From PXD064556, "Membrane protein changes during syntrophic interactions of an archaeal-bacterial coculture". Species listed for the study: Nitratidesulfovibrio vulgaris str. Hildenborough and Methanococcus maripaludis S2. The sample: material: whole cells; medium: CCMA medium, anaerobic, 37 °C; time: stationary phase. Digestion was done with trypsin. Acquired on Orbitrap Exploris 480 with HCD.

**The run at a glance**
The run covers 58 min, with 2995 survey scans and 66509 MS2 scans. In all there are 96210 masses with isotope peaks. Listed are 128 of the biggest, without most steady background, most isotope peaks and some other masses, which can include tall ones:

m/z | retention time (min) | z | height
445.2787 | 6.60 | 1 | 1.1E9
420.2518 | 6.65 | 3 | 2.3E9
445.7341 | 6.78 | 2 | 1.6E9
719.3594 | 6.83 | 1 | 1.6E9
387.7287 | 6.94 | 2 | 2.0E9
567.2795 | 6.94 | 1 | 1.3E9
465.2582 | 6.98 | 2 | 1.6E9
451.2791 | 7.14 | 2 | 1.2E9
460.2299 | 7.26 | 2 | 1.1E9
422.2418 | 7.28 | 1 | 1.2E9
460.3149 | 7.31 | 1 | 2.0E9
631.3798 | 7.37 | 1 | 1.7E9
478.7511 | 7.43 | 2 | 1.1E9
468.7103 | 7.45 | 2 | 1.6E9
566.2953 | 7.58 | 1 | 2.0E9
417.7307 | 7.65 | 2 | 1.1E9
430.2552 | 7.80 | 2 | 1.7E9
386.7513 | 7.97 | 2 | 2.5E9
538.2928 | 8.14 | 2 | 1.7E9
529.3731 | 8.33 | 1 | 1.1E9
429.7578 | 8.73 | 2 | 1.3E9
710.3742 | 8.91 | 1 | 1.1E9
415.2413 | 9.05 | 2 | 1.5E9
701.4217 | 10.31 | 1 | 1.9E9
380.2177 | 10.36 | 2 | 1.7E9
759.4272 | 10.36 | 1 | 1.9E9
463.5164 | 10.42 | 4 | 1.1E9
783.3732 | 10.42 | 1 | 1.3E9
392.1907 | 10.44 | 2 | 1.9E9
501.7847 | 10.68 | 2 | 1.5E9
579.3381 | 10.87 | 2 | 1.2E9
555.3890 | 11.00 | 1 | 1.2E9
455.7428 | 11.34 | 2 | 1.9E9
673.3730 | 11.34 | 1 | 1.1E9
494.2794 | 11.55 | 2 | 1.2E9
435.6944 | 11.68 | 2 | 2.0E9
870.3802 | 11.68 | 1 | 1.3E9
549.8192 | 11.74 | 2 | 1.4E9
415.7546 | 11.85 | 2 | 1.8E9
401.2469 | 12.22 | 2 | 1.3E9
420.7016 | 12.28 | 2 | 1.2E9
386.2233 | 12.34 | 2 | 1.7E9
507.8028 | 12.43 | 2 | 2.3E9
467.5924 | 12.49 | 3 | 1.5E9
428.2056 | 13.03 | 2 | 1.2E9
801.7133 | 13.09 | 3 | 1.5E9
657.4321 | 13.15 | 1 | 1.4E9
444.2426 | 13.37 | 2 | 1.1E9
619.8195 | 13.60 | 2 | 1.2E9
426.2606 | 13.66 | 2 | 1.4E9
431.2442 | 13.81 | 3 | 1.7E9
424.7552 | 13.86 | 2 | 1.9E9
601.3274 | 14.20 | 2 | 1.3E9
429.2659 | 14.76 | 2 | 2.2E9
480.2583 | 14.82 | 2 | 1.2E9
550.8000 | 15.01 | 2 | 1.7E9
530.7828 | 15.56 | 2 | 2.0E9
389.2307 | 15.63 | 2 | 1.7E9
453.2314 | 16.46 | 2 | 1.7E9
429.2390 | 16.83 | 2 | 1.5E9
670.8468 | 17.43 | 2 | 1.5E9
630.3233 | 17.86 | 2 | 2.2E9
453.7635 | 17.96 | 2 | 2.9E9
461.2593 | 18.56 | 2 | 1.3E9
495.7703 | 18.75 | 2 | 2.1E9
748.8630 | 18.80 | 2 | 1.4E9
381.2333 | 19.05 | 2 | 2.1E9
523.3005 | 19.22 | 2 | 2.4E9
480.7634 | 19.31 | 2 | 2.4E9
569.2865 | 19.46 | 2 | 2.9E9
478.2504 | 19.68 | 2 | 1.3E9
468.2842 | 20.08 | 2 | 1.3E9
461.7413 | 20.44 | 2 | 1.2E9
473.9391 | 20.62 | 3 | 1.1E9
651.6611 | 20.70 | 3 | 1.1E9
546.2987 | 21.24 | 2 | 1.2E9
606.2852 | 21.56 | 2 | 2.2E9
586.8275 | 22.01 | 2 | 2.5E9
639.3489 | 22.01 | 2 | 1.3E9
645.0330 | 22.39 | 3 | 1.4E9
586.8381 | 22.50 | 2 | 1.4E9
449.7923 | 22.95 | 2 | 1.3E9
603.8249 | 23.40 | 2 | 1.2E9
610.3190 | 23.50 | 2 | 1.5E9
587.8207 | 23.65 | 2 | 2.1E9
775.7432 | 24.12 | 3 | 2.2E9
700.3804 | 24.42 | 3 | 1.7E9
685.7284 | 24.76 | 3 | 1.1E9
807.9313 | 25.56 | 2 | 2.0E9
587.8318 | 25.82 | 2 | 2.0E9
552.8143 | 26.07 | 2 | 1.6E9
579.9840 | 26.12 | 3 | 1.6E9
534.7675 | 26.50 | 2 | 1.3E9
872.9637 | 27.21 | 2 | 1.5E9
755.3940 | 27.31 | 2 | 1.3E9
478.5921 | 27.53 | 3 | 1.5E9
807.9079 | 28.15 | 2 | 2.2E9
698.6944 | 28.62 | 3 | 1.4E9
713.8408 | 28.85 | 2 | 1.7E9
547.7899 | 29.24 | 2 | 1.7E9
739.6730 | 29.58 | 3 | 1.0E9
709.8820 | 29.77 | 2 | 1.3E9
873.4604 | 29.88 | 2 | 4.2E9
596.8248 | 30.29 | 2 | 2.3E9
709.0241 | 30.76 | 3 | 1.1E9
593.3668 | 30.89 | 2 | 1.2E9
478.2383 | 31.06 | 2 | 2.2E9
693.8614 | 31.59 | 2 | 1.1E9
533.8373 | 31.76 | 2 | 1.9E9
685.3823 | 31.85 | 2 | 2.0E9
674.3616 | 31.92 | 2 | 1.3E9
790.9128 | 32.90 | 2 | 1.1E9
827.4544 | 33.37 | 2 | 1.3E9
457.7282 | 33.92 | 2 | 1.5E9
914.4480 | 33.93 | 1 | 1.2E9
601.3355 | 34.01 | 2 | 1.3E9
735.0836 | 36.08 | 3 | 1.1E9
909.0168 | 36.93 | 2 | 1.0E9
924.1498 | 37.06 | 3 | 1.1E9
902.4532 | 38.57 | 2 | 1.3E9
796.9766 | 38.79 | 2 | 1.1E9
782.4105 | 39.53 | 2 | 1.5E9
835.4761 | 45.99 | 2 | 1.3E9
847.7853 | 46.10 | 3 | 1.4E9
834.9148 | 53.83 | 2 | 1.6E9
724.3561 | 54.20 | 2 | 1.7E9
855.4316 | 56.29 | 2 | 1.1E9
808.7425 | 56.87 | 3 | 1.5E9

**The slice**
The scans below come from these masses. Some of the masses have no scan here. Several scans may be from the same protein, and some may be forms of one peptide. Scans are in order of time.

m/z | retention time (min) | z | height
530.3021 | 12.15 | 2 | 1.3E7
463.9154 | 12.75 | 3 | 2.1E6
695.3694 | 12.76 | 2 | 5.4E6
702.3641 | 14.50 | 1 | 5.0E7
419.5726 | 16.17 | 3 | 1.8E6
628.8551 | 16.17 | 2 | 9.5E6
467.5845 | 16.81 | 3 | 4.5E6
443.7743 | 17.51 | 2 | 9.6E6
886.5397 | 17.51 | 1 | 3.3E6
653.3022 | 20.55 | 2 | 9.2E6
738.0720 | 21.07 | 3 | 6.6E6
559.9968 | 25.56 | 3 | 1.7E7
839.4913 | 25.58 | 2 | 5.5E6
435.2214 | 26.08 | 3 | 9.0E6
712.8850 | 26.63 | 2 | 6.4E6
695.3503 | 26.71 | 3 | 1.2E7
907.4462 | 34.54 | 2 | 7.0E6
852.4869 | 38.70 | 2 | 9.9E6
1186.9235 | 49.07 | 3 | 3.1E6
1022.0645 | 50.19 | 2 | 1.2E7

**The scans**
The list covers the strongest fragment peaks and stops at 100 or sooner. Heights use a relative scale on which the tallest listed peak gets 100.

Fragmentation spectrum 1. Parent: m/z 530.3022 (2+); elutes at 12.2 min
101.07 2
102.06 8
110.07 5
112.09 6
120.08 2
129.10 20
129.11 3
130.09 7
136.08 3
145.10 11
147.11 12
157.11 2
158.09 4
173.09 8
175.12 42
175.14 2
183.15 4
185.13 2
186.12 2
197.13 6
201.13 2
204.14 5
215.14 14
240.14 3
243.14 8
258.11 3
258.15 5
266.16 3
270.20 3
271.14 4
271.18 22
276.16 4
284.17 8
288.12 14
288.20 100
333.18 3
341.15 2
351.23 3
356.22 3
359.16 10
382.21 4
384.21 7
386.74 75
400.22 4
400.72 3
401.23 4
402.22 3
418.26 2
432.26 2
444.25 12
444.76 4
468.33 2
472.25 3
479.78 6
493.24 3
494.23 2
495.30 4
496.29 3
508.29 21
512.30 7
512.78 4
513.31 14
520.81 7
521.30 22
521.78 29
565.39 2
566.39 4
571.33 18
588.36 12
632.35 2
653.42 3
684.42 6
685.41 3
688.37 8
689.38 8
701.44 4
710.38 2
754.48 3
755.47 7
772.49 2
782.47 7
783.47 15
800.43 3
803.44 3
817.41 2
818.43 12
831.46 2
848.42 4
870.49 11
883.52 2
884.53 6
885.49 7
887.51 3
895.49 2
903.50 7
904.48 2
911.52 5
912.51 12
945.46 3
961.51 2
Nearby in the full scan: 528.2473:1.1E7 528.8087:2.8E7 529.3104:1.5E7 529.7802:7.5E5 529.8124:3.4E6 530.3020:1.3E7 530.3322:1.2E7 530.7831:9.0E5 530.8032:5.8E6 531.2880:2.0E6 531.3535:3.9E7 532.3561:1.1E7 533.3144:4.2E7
Peptide call: TADALGISRR (0.99)
From: Sigma-54 dependent transcriptional regulator/response regulator (DVU_1419, Q72C65, Nitratidesulfovibrio vulgaris)
Peak identities:
386.74: y7++
175.12: y1+
521.78: precursor-NH3++
521.30: precursor-H2O++
571.33: y5-NH3+
288.12: b3+
588.36: y5+
444.25: y8++
145.10: a2+
870.49: y8-NH3+
359.16: b4+
173.09: b2+
885.49: b9+
479.78: y9++
684.42: y6-NH3+
112.09: R-NH3 immonium
258.15: int. GIS
158.09: y1-NH3+
401.23: y3-NH3+
701.44: y6+
351.23: y6++
754.48: y7-H2O+
240.14: int. GIS-H2O
472.25: b5+
887.51: y8+
129.11: R immonium
418.26: y3+
772.49: y7+
157.11: y1-H2O+
341.15: b4-H2O+

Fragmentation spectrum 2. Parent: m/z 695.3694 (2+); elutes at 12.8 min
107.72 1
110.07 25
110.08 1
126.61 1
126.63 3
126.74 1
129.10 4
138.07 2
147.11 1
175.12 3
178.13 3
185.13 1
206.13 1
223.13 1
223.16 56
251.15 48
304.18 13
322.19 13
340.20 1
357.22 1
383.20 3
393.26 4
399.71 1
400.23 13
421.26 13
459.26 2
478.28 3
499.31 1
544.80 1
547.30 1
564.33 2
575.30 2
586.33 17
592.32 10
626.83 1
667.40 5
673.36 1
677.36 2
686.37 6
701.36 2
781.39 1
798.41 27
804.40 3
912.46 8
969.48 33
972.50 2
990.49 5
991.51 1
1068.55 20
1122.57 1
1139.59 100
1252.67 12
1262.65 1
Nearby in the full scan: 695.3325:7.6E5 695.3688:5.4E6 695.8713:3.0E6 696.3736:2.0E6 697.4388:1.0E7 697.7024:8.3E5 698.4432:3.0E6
Peptide call: HIAVGNPDSVPAGR (0.99)
From: Molybdenum ABC transporter, periplasmic molybdenum-binding protein (modA, Q72FN6, Nitratidesulfovibrio vulgaris)
Peak identities:
1139.59: y12+
223.16: a2+
251.15: b2+
969.48: y10+
798.41: y8+
110.07: H immonium
1068.55: y11+
586.33: y6+
322.19: b3+
304.18: b3-H2O+
400.23: y4+
421.26: b4+
1252.67: y13+
592.32: b6+
912.46: y9+
686.37: precursor-H2O++
393.26: a4+
175.12: y1+
478.28: b5+
804.40: b8+
383.20: y4-NH3+
575.30: b6-NH3+
701.36: y7+
564.33: a6+
972.50: b10-H2O+
499.31: y5+
399.71: y8++
185.13: int. IA
781.39: y8-NH3+

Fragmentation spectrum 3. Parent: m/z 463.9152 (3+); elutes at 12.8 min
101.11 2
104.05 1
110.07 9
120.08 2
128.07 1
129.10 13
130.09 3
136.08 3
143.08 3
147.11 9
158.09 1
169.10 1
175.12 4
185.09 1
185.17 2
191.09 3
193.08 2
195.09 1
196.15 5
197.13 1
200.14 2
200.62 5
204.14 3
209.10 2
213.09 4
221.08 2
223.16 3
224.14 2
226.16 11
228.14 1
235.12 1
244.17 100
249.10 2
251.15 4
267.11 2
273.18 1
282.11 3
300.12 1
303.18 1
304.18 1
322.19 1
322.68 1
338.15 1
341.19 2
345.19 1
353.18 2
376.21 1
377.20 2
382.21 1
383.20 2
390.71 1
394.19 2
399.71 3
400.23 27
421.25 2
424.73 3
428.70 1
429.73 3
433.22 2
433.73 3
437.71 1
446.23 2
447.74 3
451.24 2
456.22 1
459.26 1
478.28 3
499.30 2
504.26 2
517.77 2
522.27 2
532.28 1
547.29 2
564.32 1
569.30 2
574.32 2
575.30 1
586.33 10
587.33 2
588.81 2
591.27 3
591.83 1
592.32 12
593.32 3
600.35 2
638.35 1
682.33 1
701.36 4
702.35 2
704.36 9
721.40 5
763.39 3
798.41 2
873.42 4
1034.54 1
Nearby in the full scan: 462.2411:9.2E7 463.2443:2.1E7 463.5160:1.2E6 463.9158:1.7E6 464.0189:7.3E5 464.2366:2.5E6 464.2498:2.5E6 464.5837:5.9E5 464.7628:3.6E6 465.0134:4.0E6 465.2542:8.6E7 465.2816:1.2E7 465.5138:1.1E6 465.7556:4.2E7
The same neutral mass as scan 2, at another charge and at about the same time. Recurring here: that scan's b6+, y1+, y4+, y5+, y6+, y7+, y8+ and y8++.
Peptide call: HIAVGNPDSVPAGR (0.99)
From: Molybdenum ABC transporter, periplasmic molybdenum-binding protein (modA, Q72FN6, Nitratidesulfovibrio vulgaris)
Peak identities:
400.23: y4+
592.32: b6+
586.33: y6+
110.07: H immonium
200.62: y4++
251.15: b2+
175.12: y1+
873.42: b9-H2O+
701.36: y7+
223.16: a2+
478.28: b5+
282.11: int. PDS-H2O
399.71: y8++
383.20: y4-NH3+
421.25: b4+
569.30: y6-NH3+
499.30: y5+
394.19: b8-NH3++
798.41: y8+
574.32: b6-H2O+
300.12: int. PDS
303.18: y3+
322.19: b3+
575.30: b6-NH3+
304.18: b3-H2O+
345.19: b7++
228.14: int. AVG
564.32: a6+
390.71: y8-H2O++
437.71: b9-NH3++
158.09: y1-NH3+

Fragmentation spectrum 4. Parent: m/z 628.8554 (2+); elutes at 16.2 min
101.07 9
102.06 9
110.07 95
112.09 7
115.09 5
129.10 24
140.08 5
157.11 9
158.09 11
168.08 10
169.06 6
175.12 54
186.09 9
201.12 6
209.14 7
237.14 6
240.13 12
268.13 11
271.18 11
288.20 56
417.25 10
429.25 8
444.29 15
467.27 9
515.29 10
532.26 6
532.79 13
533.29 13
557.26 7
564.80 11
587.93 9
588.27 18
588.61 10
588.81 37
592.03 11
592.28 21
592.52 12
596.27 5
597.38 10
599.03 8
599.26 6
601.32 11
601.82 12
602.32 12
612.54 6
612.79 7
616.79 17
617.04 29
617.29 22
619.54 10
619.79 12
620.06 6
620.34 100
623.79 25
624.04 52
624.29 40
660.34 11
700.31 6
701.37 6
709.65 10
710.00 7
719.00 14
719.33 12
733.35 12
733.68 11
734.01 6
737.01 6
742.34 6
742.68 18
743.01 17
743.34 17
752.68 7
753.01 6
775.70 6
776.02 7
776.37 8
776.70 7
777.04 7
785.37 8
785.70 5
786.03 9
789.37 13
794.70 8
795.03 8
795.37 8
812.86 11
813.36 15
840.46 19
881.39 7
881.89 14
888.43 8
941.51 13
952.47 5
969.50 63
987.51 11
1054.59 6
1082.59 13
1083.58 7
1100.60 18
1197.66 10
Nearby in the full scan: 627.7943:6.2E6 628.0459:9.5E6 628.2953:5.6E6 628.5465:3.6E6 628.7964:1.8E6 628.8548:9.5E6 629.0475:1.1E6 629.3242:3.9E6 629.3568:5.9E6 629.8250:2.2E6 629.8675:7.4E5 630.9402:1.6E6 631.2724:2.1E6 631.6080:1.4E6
Peptide call: RLVVENEELR (0.99)
From: Sigma-54 dependent transcriptional regulator/response regulator (DVU_1419, Q72C65, Nitratidesulfovibrio vulgaris)
Peak identities:
620.34: precursor-NH3++
969.50: b8+
288.20: y2+
175.12: y1+
840.46: b7+
1100.60: y9+
941.51: a8+
533.29: b9-NH3++
532.79: b9-H2O++
1082.59: b9+
789.37: y6+
158.09: y1-NH3+
987.51: y8+
271.18: y2-NH3+
660.34: y5+
597.38: b5+
417.25: y3+
157.11: y1-H2O+
102.06: E immonium
112.09: R-NH3 immonium
1083.58: y9-NH3+
1054.59: a9+
952.47: b8-NH3+

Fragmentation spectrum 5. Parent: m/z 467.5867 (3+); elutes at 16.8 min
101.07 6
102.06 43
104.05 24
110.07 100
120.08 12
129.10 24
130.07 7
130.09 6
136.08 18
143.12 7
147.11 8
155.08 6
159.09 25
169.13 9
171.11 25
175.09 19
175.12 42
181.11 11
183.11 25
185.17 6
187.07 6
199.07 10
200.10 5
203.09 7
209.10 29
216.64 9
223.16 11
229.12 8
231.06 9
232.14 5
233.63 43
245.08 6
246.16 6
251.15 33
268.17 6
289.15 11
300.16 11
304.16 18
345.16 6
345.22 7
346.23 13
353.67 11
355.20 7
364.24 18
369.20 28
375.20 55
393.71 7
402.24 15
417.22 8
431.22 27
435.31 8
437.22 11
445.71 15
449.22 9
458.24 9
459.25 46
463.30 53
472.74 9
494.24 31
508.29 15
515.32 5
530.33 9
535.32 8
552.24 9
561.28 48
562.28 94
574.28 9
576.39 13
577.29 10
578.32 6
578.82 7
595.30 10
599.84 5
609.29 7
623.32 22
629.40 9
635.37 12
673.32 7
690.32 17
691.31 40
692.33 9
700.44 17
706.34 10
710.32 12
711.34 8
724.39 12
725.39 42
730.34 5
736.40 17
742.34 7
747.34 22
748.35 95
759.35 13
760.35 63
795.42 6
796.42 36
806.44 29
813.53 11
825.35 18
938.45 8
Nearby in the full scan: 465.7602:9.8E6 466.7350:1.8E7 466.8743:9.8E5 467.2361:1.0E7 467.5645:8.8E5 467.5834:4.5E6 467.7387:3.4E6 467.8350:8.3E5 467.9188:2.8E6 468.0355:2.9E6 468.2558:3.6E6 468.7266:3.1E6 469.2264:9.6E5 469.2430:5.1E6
Peptide call: HLLVIDDEPGHR (0.99)
From: Sigma-54 dependent transcriptional regulator/response regulator (DVU_1419, Q72C65, Nitratidesulfovibrio vulgaris)
Peak identities:
110.07: H immonium
463.30: b4+
102.06: E immonium
233.63: y4++
175.12: y1+
251.15: b2+
806.44: b7+
369.20: y3+
364.24: b3+
825.35: y7+
346.23: b3-H2O+
576.39: b5+
710.32: y6+
223.16: a2+
289.15: y5-H2O++
595.30: y5+
577.29: y5-H2O+
449.22: y4-NH3+
435.31: a4+
Likely co-fragmented peptide: MAEGAQLAVKPSAK [z=3] - y1+ 147.11, b2+ 203.09, y4+ 402.24, y5+ 530.33, y6+ 629.40, y7+ 700.44

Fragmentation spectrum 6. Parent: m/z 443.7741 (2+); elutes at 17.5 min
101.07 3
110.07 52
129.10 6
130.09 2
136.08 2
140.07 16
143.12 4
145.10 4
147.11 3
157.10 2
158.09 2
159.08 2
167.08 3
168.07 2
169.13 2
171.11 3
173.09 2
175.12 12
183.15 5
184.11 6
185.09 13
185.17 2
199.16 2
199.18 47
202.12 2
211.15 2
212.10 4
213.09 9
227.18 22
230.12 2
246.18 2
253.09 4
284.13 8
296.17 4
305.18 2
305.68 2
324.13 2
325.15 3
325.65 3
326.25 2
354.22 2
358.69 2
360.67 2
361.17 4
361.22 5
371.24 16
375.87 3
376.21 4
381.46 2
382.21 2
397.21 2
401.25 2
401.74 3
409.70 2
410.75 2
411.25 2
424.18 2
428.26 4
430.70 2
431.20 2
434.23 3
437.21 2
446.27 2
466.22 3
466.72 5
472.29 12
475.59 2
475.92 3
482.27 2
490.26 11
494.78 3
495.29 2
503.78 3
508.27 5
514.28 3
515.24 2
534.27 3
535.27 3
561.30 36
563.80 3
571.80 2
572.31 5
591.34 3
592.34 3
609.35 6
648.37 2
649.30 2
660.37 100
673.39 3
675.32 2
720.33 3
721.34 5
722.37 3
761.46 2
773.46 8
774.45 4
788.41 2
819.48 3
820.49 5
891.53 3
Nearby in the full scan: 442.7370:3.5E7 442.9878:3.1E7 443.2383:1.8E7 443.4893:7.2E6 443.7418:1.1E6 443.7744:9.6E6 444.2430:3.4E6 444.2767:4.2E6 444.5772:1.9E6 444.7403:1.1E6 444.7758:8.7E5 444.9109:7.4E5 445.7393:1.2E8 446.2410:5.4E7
Peptide call: LIVAESVR (0.99)
From: Molybdenum ABC transporter, periplasmic molybdenum-binding protein (modA, Q72FN6, Nitratidesulfovibrio vulgaris)
Peak identities:
660.37: y6+
199.18: a2+
561.30: y5+
227.18: b2+
175.12: y1+
490.26: y4+
773.46: y7+
361.22: y3+
143.12: int. VA-CO
171.11: int. VA
158.09: y1-NH3+
326.25: b3+

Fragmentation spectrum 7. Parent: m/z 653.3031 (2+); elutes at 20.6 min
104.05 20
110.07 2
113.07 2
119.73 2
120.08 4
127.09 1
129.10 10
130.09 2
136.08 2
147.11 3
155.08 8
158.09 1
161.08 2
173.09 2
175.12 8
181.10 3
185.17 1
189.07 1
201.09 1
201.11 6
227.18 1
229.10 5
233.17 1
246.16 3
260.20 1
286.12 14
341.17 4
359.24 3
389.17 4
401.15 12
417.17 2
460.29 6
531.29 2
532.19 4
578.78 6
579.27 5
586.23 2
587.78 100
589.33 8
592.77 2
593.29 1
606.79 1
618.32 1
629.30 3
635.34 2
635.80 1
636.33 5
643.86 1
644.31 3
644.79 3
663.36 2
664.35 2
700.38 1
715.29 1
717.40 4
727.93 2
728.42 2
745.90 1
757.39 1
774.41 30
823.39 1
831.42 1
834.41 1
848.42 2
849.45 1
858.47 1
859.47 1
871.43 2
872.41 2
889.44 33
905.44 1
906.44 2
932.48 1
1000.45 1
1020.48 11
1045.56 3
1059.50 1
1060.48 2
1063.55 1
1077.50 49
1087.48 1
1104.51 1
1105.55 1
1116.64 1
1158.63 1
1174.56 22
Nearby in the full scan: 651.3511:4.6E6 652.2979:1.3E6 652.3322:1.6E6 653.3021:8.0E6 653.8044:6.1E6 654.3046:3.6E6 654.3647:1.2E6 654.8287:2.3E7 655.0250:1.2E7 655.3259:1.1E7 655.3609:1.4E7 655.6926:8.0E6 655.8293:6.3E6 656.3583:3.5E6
Peptide call: MPGMDGQETLAR (0.99)
From: Sigma-54 dependent transcriptional regulator/response regulator (DVU_1419, Q72C65, Nitratidesulfovibrio vulgaris)
Peak identities:
587.78: y11++
1077.50: y10+
889.44: y8+
774.41: y7+
1174.56: y11+
104.05: M immonium
286.12: b3+
401.15: int. PGMD
1020.48: y9+
155.08: int. PG
175.12: y1+
589.33: y5+
201.11: a2+
460.29: y4+
578.78: y11-H2O++
579.27: y11-NH3++
229.10: b2+
532.19: b5+
717.40: y6+
389.17: a4+
246.16: y2+
359.24: y3+
644.79: precursor-NH3++
417.17: b4+
872.41: y8-NH3+
1060.48: y10-NH3+
161.08: int. GM-CO
586.23: int. PGMDGQ
871.43: y8-H2O+
158.09: y1-NH3+
757.39: y7-NH3+
1059.50: y10-H2O+
127.09: int. PG-CO
189.07: int. GM

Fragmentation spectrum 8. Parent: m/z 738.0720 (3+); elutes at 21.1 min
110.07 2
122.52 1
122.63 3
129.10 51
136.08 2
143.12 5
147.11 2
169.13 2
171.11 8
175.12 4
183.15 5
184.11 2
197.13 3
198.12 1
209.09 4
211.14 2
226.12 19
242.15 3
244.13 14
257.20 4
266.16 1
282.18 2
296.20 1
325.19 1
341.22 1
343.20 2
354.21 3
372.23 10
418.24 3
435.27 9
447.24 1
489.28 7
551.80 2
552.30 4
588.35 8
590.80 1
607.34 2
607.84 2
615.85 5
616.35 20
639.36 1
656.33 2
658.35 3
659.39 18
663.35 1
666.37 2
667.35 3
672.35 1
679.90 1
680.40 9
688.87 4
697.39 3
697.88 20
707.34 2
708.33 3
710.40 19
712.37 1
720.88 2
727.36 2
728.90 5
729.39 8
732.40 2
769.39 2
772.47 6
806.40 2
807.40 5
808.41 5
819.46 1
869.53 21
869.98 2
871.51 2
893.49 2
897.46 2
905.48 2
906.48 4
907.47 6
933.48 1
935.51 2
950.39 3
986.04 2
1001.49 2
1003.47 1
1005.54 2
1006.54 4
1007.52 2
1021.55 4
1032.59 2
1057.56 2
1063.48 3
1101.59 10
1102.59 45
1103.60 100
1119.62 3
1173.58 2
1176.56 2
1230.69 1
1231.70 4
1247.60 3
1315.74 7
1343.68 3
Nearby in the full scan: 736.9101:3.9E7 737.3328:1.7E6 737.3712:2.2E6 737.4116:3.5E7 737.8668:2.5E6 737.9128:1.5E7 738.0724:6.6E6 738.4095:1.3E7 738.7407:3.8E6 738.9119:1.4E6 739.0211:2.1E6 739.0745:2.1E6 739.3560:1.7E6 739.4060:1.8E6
Peptide call: VAATMTGHKPVSYPIAVATAAR (0.99)
From: Molybdenum ABC transporter, periplasmic molybdenum-binding protein (modA, Q72FN6, Nitratidesulfovibrio vulgaris)
Peak identities:
1102.59: y11-NH3+
869.53: y9+
659.39: y7+
435.27: y9++
588.35: y6+
171.11: b2+
1315.74: y13+
489.28: y5+
772.47: y8+
143.12: a2+
1021.55: y20++
175.12: y1+
1343.68: b13+
242.15: b3+
1119.62: y11+
418.24: y4+
897.46: b9+
869.98: y17++
935.51: y18++
343.20: b4+
136.08: Y immonium
282.18: int. PIA
1032.59: y10+
986.04: y19++
551.80: y11-NH3++
110.07: H immonium
720.88: b14++
732.40: precursor-NH3+++
819.46: y16++
672.35: b13++
325.19: b4-H2O+
Likely co-fragmented peptide: DKKPVVVWNMTR [z=2] - b2+ 244.13, b3+ 372.23, y6+ 806.40, y7+ 905.48, y9+ 1101.59

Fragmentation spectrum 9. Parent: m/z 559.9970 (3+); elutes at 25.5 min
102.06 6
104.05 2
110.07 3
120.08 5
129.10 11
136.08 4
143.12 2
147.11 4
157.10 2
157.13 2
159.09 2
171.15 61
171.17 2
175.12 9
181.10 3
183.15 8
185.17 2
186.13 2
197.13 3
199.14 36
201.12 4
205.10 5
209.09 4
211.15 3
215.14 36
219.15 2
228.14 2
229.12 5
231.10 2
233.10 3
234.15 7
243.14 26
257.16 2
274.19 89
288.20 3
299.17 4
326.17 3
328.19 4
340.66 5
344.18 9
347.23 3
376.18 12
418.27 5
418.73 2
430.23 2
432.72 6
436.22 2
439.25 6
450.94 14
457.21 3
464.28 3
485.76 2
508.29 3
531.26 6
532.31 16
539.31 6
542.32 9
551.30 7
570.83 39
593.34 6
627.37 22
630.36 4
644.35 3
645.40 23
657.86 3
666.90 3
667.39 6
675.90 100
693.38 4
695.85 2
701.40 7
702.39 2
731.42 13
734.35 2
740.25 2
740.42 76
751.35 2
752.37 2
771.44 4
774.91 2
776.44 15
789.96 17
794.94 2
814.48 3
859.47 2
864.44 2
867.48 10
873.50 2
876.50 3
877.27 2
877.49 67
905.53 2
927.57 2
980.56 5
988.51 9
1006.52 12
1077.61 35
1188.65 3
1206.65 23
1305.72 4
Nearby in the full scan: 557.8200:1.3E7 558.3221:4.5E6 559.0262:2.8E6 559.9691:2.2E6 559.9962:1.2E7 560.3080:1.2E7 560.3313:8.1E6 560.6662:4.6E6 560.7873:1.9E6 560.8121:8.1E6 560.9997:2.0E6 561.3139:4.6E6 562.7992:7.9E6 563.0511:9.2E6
Peptide call: VVEPLGGVRPVSVDVR (0.99)
From: Sigma-54 dependent transcriptional regulator/response regulator (DVU_1419, Q72C65, Nitratidesulfovibrio vulgaris)
Peak identities:
675.90: y13++
274.19: y2+
740.42: y14++
171.15: a2+
570.83: y11++
199.14: b2+
627.37: y12++
789.96: y15++
450.94: y13+++
731.42: y14-H2O++
129.10: int. GV-CO
542.32: y10++
175.12: y1+
183.15: int. PL-CO
667.39: y13-NH3++
102.06: E immonium
229.12: int. VE
771.44: y7+
201.12: int. VE-CO
328.19: b3+
197.13: int. PV
211.15: int. PL
464.28: y8++
666.90: y13-H2O++
326.17: int. VEP
157.10: int. GV
257.16: y2-NH3+
Likely co-fragmented peptide: LETMINAISK [z=2] - y1+ 147.11, y2+ 234.15, b2+ 243.14, b3+ 344.18, y3+ 347.23, y4+ 418.27, y5+ 532.31, y6+ 645.40, y7+ 776.44, y8+ 877.49, y9+ 1006.52

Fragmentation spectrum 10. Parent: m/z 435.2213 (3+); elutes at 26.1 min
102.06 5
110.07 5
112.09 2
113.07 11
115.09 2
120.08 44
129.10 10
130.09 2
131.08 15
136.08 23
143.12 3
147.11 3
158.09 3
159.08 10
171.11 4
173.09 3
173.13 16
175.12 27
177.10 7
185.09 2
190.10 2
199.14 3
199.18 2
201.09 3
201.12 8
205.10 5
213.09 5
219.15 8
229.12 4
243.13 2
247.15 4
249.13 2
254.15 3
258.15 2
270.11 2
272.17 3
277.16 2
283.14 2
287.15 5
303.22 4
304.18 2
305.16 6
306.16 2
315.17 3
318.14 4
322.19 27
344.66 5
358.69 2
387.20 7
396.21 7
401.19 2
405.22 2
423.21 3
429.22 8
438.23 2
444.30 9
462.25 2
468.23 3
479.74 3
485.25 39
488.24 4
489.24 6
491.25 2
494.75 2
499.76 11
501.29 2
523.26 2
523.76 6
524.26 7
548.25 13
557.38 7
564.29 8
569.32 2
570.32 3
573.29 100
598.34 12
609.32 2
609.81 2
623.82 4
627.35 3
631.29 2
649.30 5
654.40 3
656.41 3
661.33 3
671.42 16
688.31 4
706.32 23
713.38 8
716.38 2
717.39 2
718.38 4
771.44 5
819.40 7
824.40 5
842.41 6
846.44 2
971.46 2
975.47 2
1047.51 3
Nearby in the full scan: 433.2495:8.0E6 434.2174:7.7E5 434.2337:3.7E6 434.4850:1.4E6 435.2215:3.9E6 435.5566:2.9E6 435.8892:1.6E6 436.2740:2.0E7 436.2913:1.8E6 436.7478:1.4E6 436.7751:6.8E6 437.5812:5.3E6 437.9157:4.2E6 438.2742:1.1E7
Peptide call: GTFREDLYFR (0.99)
From: Sigma-54 dependent transcriptional regulator/response regulator (DVU_1419, Q72C65, Nitratidesulfovibrio vulgaris)
Peak identities:
573.29: y8++
120.08: F immonium
485.25: y3+
322.19: y2+
175.12: y1+
706.32: b6+
136.08: Y immonium
131.08: a2+
548.25: int. FRED
598.34: y4+
499.76: y7++
159.08: b2+
201.12: int. DL-CO
429.22: precursor-H2O+++
564.29: y8-H2O++
819.40: b7+
842.41: y6+
305.16: y2-NH3+
824.40: y6-H2O+
102.06: E immonium
344.66: b6-H2O++
623.82: y9++
688.31: b6-H2O+
229.12: int. DL
158.09: y1-NH3+
468.23: y3-NH3+
277.16: int. LY
462.25: b4+
491.25: y7-NH3++
249.13: int. TF
304.18: y2-H2O+
112.09: R-NH3 immonium
243.13: y3++

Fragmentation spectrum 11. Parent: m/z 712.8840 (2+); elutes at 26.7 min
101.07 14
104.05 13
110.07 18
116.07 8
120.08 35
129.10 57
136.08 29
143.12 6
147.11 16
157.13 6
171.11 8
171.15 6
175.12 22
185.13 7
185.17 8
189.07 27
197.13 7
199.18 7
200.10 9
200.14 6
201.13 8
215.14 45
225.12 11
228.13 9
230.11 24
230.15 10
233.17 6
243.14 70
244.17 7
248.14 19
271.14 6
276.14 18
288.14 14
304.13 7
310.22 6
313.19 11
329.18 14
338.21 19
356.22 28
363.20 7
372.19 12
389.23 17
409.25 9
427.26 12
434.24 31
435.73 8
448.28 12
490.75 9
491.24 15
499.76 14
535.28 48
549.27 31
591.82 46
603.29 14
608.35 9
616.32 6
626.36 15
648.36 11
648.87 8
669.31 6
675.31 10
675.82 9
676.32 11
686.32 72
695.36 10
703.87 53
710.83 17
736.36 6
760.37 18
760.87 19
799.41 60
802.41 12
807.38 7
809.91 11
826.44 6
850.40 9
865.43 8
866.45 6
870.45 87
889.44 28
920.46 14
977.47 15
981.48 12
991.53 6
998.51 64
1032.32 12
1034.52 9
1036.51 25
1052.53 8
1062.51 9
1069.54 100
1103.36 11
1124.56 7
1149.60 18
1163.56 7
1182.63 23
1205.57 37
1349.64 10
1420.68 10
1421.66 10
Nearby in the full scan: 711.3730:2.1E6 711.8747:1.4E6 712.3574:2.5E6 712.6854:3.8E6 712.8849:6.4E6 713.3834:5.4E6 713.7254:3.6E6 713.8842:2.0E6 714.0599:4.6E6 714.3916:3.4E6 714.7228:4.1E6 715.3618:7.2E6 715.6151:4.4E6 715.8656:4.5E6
Peptide call: ELIAQALHDASTR (0.99)
From: Sigma-54 dependent transcriptional regulator/response regulator (DVU_1419, Q72C65, Nitratidesulfovibrio vulgaris)
Peak identities:
1069.54: y10+
870.45: y8+
686.32: y6+
243.14: b2+
998.51: y9+
799.41: y7+
703.87: precursor-H2O++
535.28: y10++
591.82: y11++
215.14: a2+
434.24: y4+
549.27: y5+
356.22: b3+
1182.63: y11+
175.12: y1+
338.21: b3-H2O+
1149.60: b11+
110.07: H immonium
491.24: y9-NH3++
626.36: b6+
101.07: Q immonium
499.76: y9++
427.26: b4+
981.48: y9-NH3+
648.36: y12++
313.19: int. IAQ
225.12: b2-H2O+
200.10: int. AQ
409.25: b4-H2O+
608.35: b6-H2O+
490.75: y9-H2O++
435.73: y8++
363.20: y3+
185.13: int. IA
991.53: b9+
271.14: int. AQA
157.13: int. IA-CO

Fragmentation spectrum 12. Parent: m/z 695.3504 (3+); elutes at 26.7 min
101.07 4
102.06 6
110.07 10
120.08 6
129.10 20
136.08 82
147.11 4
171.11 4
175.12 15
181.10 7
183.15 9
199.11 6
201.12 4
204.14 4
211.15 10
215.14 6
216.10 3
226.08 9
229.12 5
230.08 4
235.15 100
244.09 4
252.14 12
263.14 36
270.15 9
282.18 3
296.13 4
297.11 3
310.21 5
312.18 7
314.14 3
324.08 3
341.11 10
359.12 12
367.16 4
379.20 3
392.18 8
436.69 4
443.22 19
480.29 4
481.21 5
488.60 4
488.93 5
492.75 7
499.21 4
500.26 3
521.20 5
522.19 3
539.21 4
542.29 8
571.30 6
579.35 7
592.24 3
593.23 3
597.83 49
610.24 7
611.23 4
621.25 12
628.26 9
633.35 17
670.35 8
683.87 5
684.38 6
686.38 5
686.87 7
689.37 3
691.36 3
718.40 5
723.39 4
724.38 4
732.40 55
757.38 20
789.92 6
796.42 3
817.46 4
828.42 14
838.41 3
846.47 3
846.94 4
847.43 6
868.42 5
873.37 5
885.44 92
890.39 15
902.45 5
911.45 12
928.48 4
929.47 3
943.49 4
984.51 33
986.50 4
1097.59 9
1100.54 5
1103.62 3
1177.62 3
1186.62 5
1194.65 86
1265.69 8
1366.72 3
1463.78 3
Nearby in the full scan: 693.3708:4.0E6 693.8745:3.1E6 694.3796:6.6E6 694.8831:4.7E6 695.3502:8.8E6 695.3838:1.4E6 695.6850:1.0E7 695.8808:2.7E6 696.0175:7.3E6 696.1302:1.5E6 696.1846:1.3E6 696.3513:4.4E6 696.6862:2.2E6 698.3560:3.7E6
Peptide call: YVENDPTAPLVGASQVMHR (0.99)
From: Sigma-54 dependent transcriptional regulator/response regulator (DVU_1419, Q72C65, Nitratidesulfovibrio vulgaris)
Peak identities:
235.15: a2+
885.44: y8+
1194.65: y11+
136.08: Y immonium
732.40: y14++
597.83: y11++
263.14: b2+
984.51: y9+
757.38: y6+
443.22: y3+
633.35: y12++
175.12: y1+
890.39: b8+
828.42: y7+
911.45: y17++
252.14: int. PTA-H2O
359.12: int. END
621.25: b5+
341.11: int. END-H2O
110.07: H immonium
211.15: int. PL
270.15: int. PTA
226.08: int. EN-H2O
1097.59: y10+
183.15: int. PL-CO
670.35: y5+
1265.69: y12+
542.29: y4+
392.18: b3+
492.75: y9++
312.18: y2+
181.10: int. PT-H2O
579.35: int. PTAPLV
789.92: y15++
199.11: int. PT
847.43: y16++ iso1
102.06: E immonium
310.21: int. PLV
683.87: y13++
229.12: int. VE
902.45: y17-H2O++
868.42: y8-NH3+
1100.54: b10+
873.37: b8-NH3+
201.12: int. VE-CO
244.09: int. EN
171.11: int. PT-CO
846.94: y16++
723.39: y14-H2O++
230.08: int. ND
296.13: int. DPT-H2O
101.07: Q immonium
216.10: int. SQ
1463.78: y14+
314.14: int. DPT
379.20: y6++
1366.72: y13+
1177.62: y11-NH3+
838.41: y16-NH3++
282.18: int. APL

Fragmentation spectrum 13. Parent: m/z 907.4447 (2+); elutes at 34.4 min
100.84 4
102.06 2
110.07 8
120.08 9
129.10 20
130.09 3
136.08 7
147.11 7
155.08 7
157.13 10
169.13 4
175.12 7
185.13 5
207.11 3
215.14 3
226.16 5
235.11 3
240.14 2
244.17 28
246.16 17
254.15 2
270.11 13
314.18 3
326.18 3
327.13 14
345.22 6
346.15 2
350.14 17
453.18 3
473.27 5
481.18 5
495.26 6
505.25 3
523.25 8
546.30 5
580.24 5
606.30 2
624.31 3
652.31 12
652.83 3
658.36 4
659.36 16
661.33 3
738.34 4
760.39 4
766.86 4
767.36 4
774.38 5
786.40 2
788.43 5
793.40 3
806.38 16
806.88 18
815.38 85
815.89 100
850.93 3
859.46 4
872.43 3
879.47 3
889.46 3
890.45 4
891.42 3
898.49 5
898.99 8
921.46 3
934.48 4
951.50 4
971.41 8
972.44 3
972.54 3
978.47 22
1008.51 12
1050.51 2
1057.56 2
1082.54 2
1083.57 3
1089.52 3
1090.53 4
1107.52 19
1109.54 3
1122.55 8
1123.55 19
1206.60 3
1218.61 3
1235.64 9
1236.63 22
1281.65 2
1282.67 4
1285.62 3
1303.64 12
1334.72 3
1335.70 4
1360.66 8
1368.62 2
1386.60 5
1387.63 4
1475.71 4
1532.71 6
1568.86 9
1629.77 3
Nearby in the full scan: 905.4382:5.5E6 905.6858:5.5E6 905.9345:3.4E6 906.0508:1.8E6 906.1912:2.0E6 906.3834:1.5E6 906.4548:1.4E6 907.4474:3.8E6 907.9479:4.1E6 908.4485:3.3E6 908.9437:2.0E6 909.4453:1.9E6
Peptide call: no reliable match

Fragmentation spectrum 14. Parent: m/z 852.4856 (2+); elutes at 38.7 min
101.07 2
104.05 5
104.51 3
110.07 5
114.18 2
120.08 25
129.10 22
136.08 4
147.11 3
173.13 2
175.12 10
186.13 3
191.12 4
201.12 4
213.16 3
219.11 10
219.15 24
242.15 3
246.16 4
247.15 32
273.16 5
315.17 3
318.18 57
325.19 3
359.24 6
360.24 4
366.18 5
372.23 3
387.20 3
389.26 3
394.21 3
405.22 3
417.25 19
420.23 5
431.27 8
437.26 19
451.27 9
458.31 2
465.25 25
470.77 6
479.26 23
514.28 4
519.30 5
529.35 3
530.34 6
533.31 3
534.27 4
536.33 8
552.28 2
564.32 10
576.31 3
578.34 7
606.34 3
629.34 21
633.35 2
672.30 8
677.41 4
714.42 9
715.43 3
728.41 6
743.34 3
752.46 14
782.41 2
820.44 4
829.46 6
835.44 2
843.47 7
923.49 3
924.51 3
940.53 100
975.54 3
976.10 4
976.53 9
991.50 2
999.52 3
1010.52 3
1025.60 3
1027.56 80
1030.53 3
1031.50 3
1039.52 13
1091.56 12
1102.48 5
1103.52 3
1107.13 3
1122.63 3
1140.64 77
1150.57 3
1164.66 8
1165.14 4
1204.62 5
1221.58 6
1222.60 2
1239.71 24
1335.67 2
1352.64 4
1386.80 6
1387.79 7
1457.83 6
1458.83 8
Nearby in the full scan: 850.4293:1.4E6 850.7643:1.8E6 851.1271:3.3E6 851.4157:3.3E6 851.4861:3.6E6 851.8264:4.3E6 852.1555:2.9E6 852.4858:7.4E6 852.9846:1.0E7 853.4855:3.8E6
Peptide call: FVAFVLSPEGQAVLAR (0.99)
From: Molybdenum ABC transporter, periplasmic molybdenum-binding protein (modA, Q72FN6, Nitratidesulfovibrio vulgaris)
Peak identities:
940.53: y9+
1027.56: y10+
1140.64: y11+
318.18: b3+
247.15: b2+
120.08: F immonium
465.25: b4+
1239.71: y12+
219.15: a2+
417.25: int. VAFV
437.26: a4+
219.11: int. AF
564.32: b5+
175.12: y1+
1458.83: y14+ iso1
536.33: a5+
431.27: int. AFVL
843.47: y8+
1457.83: y14+
359.24: y3+
470.77: y9++
201.12: int. LS
677.41: b6+
246.16: y2+
191.12: int. AF-CO
514.28: y10++
923.49: y9-NH3+
529.35: y5+
213.16: int. VL
1122.63: y11-H2O+
1010.52: y10-NH3+
101.07: Q immonium
458.31: y4+
173.13: int. LS-CO

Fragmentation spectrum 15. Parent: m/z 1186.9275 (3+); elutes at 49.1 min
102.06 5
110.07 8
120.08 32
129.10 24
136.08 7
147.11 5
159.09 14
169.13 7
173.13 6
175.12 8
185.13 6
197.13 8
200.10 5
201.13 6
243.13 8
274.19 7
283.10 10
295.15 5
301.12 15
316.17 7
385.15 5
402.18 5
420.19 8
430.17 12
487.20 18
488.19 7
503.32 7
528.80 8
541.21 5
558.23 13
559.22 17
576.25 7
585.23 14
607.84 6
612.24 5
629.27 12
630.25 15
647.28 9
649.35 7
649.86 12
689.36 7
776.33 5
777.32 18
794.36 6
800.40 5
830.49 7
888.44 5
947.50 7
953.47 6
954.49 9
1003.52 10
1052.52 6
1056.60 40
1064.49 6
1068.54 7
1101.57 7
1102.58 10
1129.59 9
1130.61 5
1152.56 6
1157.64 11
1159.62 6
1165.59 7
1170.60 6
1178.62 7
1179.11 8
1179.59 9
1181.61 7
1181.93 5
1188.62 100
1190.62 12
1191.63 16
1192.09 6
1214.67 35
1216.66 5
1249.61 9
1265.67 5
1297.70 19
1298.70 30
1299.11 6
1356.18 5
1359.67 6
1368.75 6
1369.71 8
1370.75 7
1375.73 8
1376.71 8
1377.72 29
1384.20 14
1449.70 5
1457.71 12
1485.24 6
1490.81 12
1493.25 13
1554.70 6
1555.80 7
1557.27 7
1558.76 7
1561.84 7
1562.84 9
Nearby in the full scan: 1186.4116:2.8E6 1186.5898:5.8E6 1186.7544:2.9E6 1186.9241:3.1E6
Peptide call: not identified
A peptide near this m/z would explain some peaks: EGNFGAAFGNVDENMLEGFALYGTPEEVVEKVK [z=3] - y1+ 147.11, b3+ 301.12, y4+ 503.32, y7+ 830.49, y10+ 1157.64, y11+ 1214.67, y12+ 1377.72, y13+ 1490.81, y14+ 1561.84

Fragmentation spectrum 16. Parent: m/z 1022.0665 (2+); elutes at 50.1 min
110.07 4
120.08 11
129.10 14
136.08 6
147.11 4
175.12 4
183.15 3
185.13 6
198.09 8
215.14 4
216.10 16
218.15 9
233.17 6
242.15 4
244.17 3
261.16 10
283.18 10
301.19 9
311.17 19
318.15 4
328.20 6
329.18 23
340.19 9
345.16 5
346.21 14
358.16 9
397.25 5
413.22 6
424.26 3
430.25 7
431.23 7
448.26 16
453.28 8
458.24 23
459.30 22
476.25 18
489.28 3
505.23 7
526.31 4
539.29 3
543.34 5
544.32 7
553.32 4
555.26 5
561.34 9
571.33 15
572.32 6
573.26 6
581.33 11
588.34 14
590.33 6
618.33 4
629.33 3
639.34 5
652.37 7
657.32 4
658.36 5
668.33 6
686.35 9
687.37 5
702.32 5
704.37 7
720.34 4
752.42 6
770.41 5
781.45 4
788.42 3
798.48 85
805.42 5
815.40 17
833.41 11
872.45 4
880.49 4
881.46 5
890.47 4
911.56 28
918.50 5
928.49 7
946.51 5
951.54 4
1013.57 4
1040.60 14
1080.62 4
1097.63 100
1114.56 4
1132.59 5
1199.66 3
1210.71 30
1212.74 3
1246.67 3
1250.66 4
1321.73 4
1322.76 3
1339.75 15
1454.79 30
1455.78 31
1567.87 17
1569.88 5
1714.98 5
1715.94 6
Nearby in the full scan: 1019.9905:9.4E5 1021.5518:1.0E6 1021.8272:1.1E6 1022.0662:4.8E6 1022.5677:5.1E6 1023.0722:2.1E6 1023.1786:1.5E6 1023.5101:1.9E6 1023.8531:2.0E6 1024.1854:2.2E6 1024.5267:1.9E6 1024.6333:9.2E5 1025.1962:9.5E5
Peptide call: GGTLFLDEIGELPLELQAK (0.99)
From: Sigma-54 dependent transcriptional regulator/response regulator (DVU_1419, Q72C65, Nitratidesulfovibrio vulgaris)
Peak identities:
1097.63: y10+
798.48: y7+
1455.78: b14+
1454.79: y13+
1210.71: y11+
911.56: y8+
458.24: b5-H2O+
329.18: b4+
311.17: b4-H2O+
476.25: b5+
815.40: b8-H2O+
1567.87: y14+
216.10: b3+
448.26: a5+
571.33: b6-H2O+
1339.75: y12+
129.10: y1-H2O+
1040.60: y9+
588.34: y5+
346.21: y3+
833.41: b8+
581.33: int. PLELQ
120.08: F immonium
261.16: int. LF
301.19: a4+
340.19: int. ELP
686.35: b7-H2O+
218.15: y2+
358.16: int. LDE
453.28: int. ELPL
198.09: b3-H2O+
928.49: b9-H2O+
505.23: int. FLDE
704.37: b7+
652.37: int. PLELQA
233.17: int. LF-CO
328.20: y3-H2O+
215.14: int. TL
781.45: y7-NH3+
1321.73: y12-H2O+
147.11: y1+
242.15: int. LQ

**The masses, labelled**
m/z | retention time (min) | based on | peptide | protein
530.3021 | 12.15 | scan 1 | TADALGISRR | Sigma-54 dependent transcriptional regulator/response regulator (Q72C65)
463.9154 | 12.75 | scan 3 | HIAVGNPDSVPAGR | modA
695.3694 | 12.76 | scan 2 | HIAVGNPDSVPAGR | modA
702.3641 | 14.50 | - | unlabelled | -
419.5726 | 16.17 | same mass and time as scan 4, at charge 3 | RLVVENEELR | Sigma-54 dependent transcriptional regulator/response regulator (Q72C65)
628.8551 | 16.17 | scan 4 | RLVVENEELR | Sigma-54 dependent transcriptional regulator/response regulator (Q72C65)
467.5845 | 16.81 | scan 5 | HLLVIDDEPGHR | Sigma-54 dependent transcriptional regulator/response regulator (Q72C65)
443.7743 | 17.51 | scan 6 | LIVAESVR | modA
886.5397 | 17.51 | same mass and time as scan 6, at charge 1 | LIVAESVR | modA
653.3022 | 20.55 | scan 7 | MPGMDGQETLAR | Sigma-54 dependent transcriptional regulator/response regulator (Q72C65)
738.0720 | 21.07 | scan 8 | VAATMTGHKPVSYPIAVATAAR | modA
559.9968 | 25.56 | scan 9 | VVEPLGGVRPVSVDVR | Sigma-54 dependent transcriptional regulator/response regulator (Q72C65)
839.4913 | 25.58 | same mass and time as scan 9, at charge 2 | VVEPLGGVRPVSVDVR | Sigma-54 dependent transcriptional regulator/response regulator (Q72C65)
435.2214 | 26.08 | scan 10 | GTFREDLYFR | Sigma-54 dependent transcriptional regulator/response regulator (Q72C65)
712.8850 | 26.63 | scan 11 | ELIAQALHDASTR | Sigma-54 dependent transcriptional regulator/response regulator (Q72C65)
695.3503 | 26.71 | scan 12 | YVENDPTAPLVGASQVMHR | Sigma-54 dependent transcriptional regulator/response regulator (Q72C65)
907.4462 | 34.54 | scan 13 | unlabelled | -
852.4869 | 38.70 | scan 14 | FVAFVLSPEGQAVLAR | modA
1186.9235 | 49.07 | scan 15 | unlabelled | -
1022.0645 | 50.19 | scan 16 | GGTLFLDEIGELPLELQAK | Sigma-54 dependent transcriptional regulator/response regulator (Q72C65)

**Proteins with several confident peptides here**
- Scans 1, 4, 5, 7, 9, 10, 11, 12 and 16: 9 peptides of Sigma-54 dependent transcriptional regulator/response regulator (DVU_1419, Q72C65, Nitratidesulfovibrio vulgaris). These scans cover residues 3-14, 55-66, 121-130, 133-151, 177-189, 235-253, 262-277, 293-302 and 435-444 of its 459 residues.
- Scans 2, 3, 6, 8 and 14: 4 peptides of Molybdenum ABC transporter, periplasmic molybdenum-binding protein (modA, Q72FN6, Nitratidesulfovibrio vulgaris). These scans cover residues 150-163, 182-189, 219-240 and 248-263 of its 269 residues.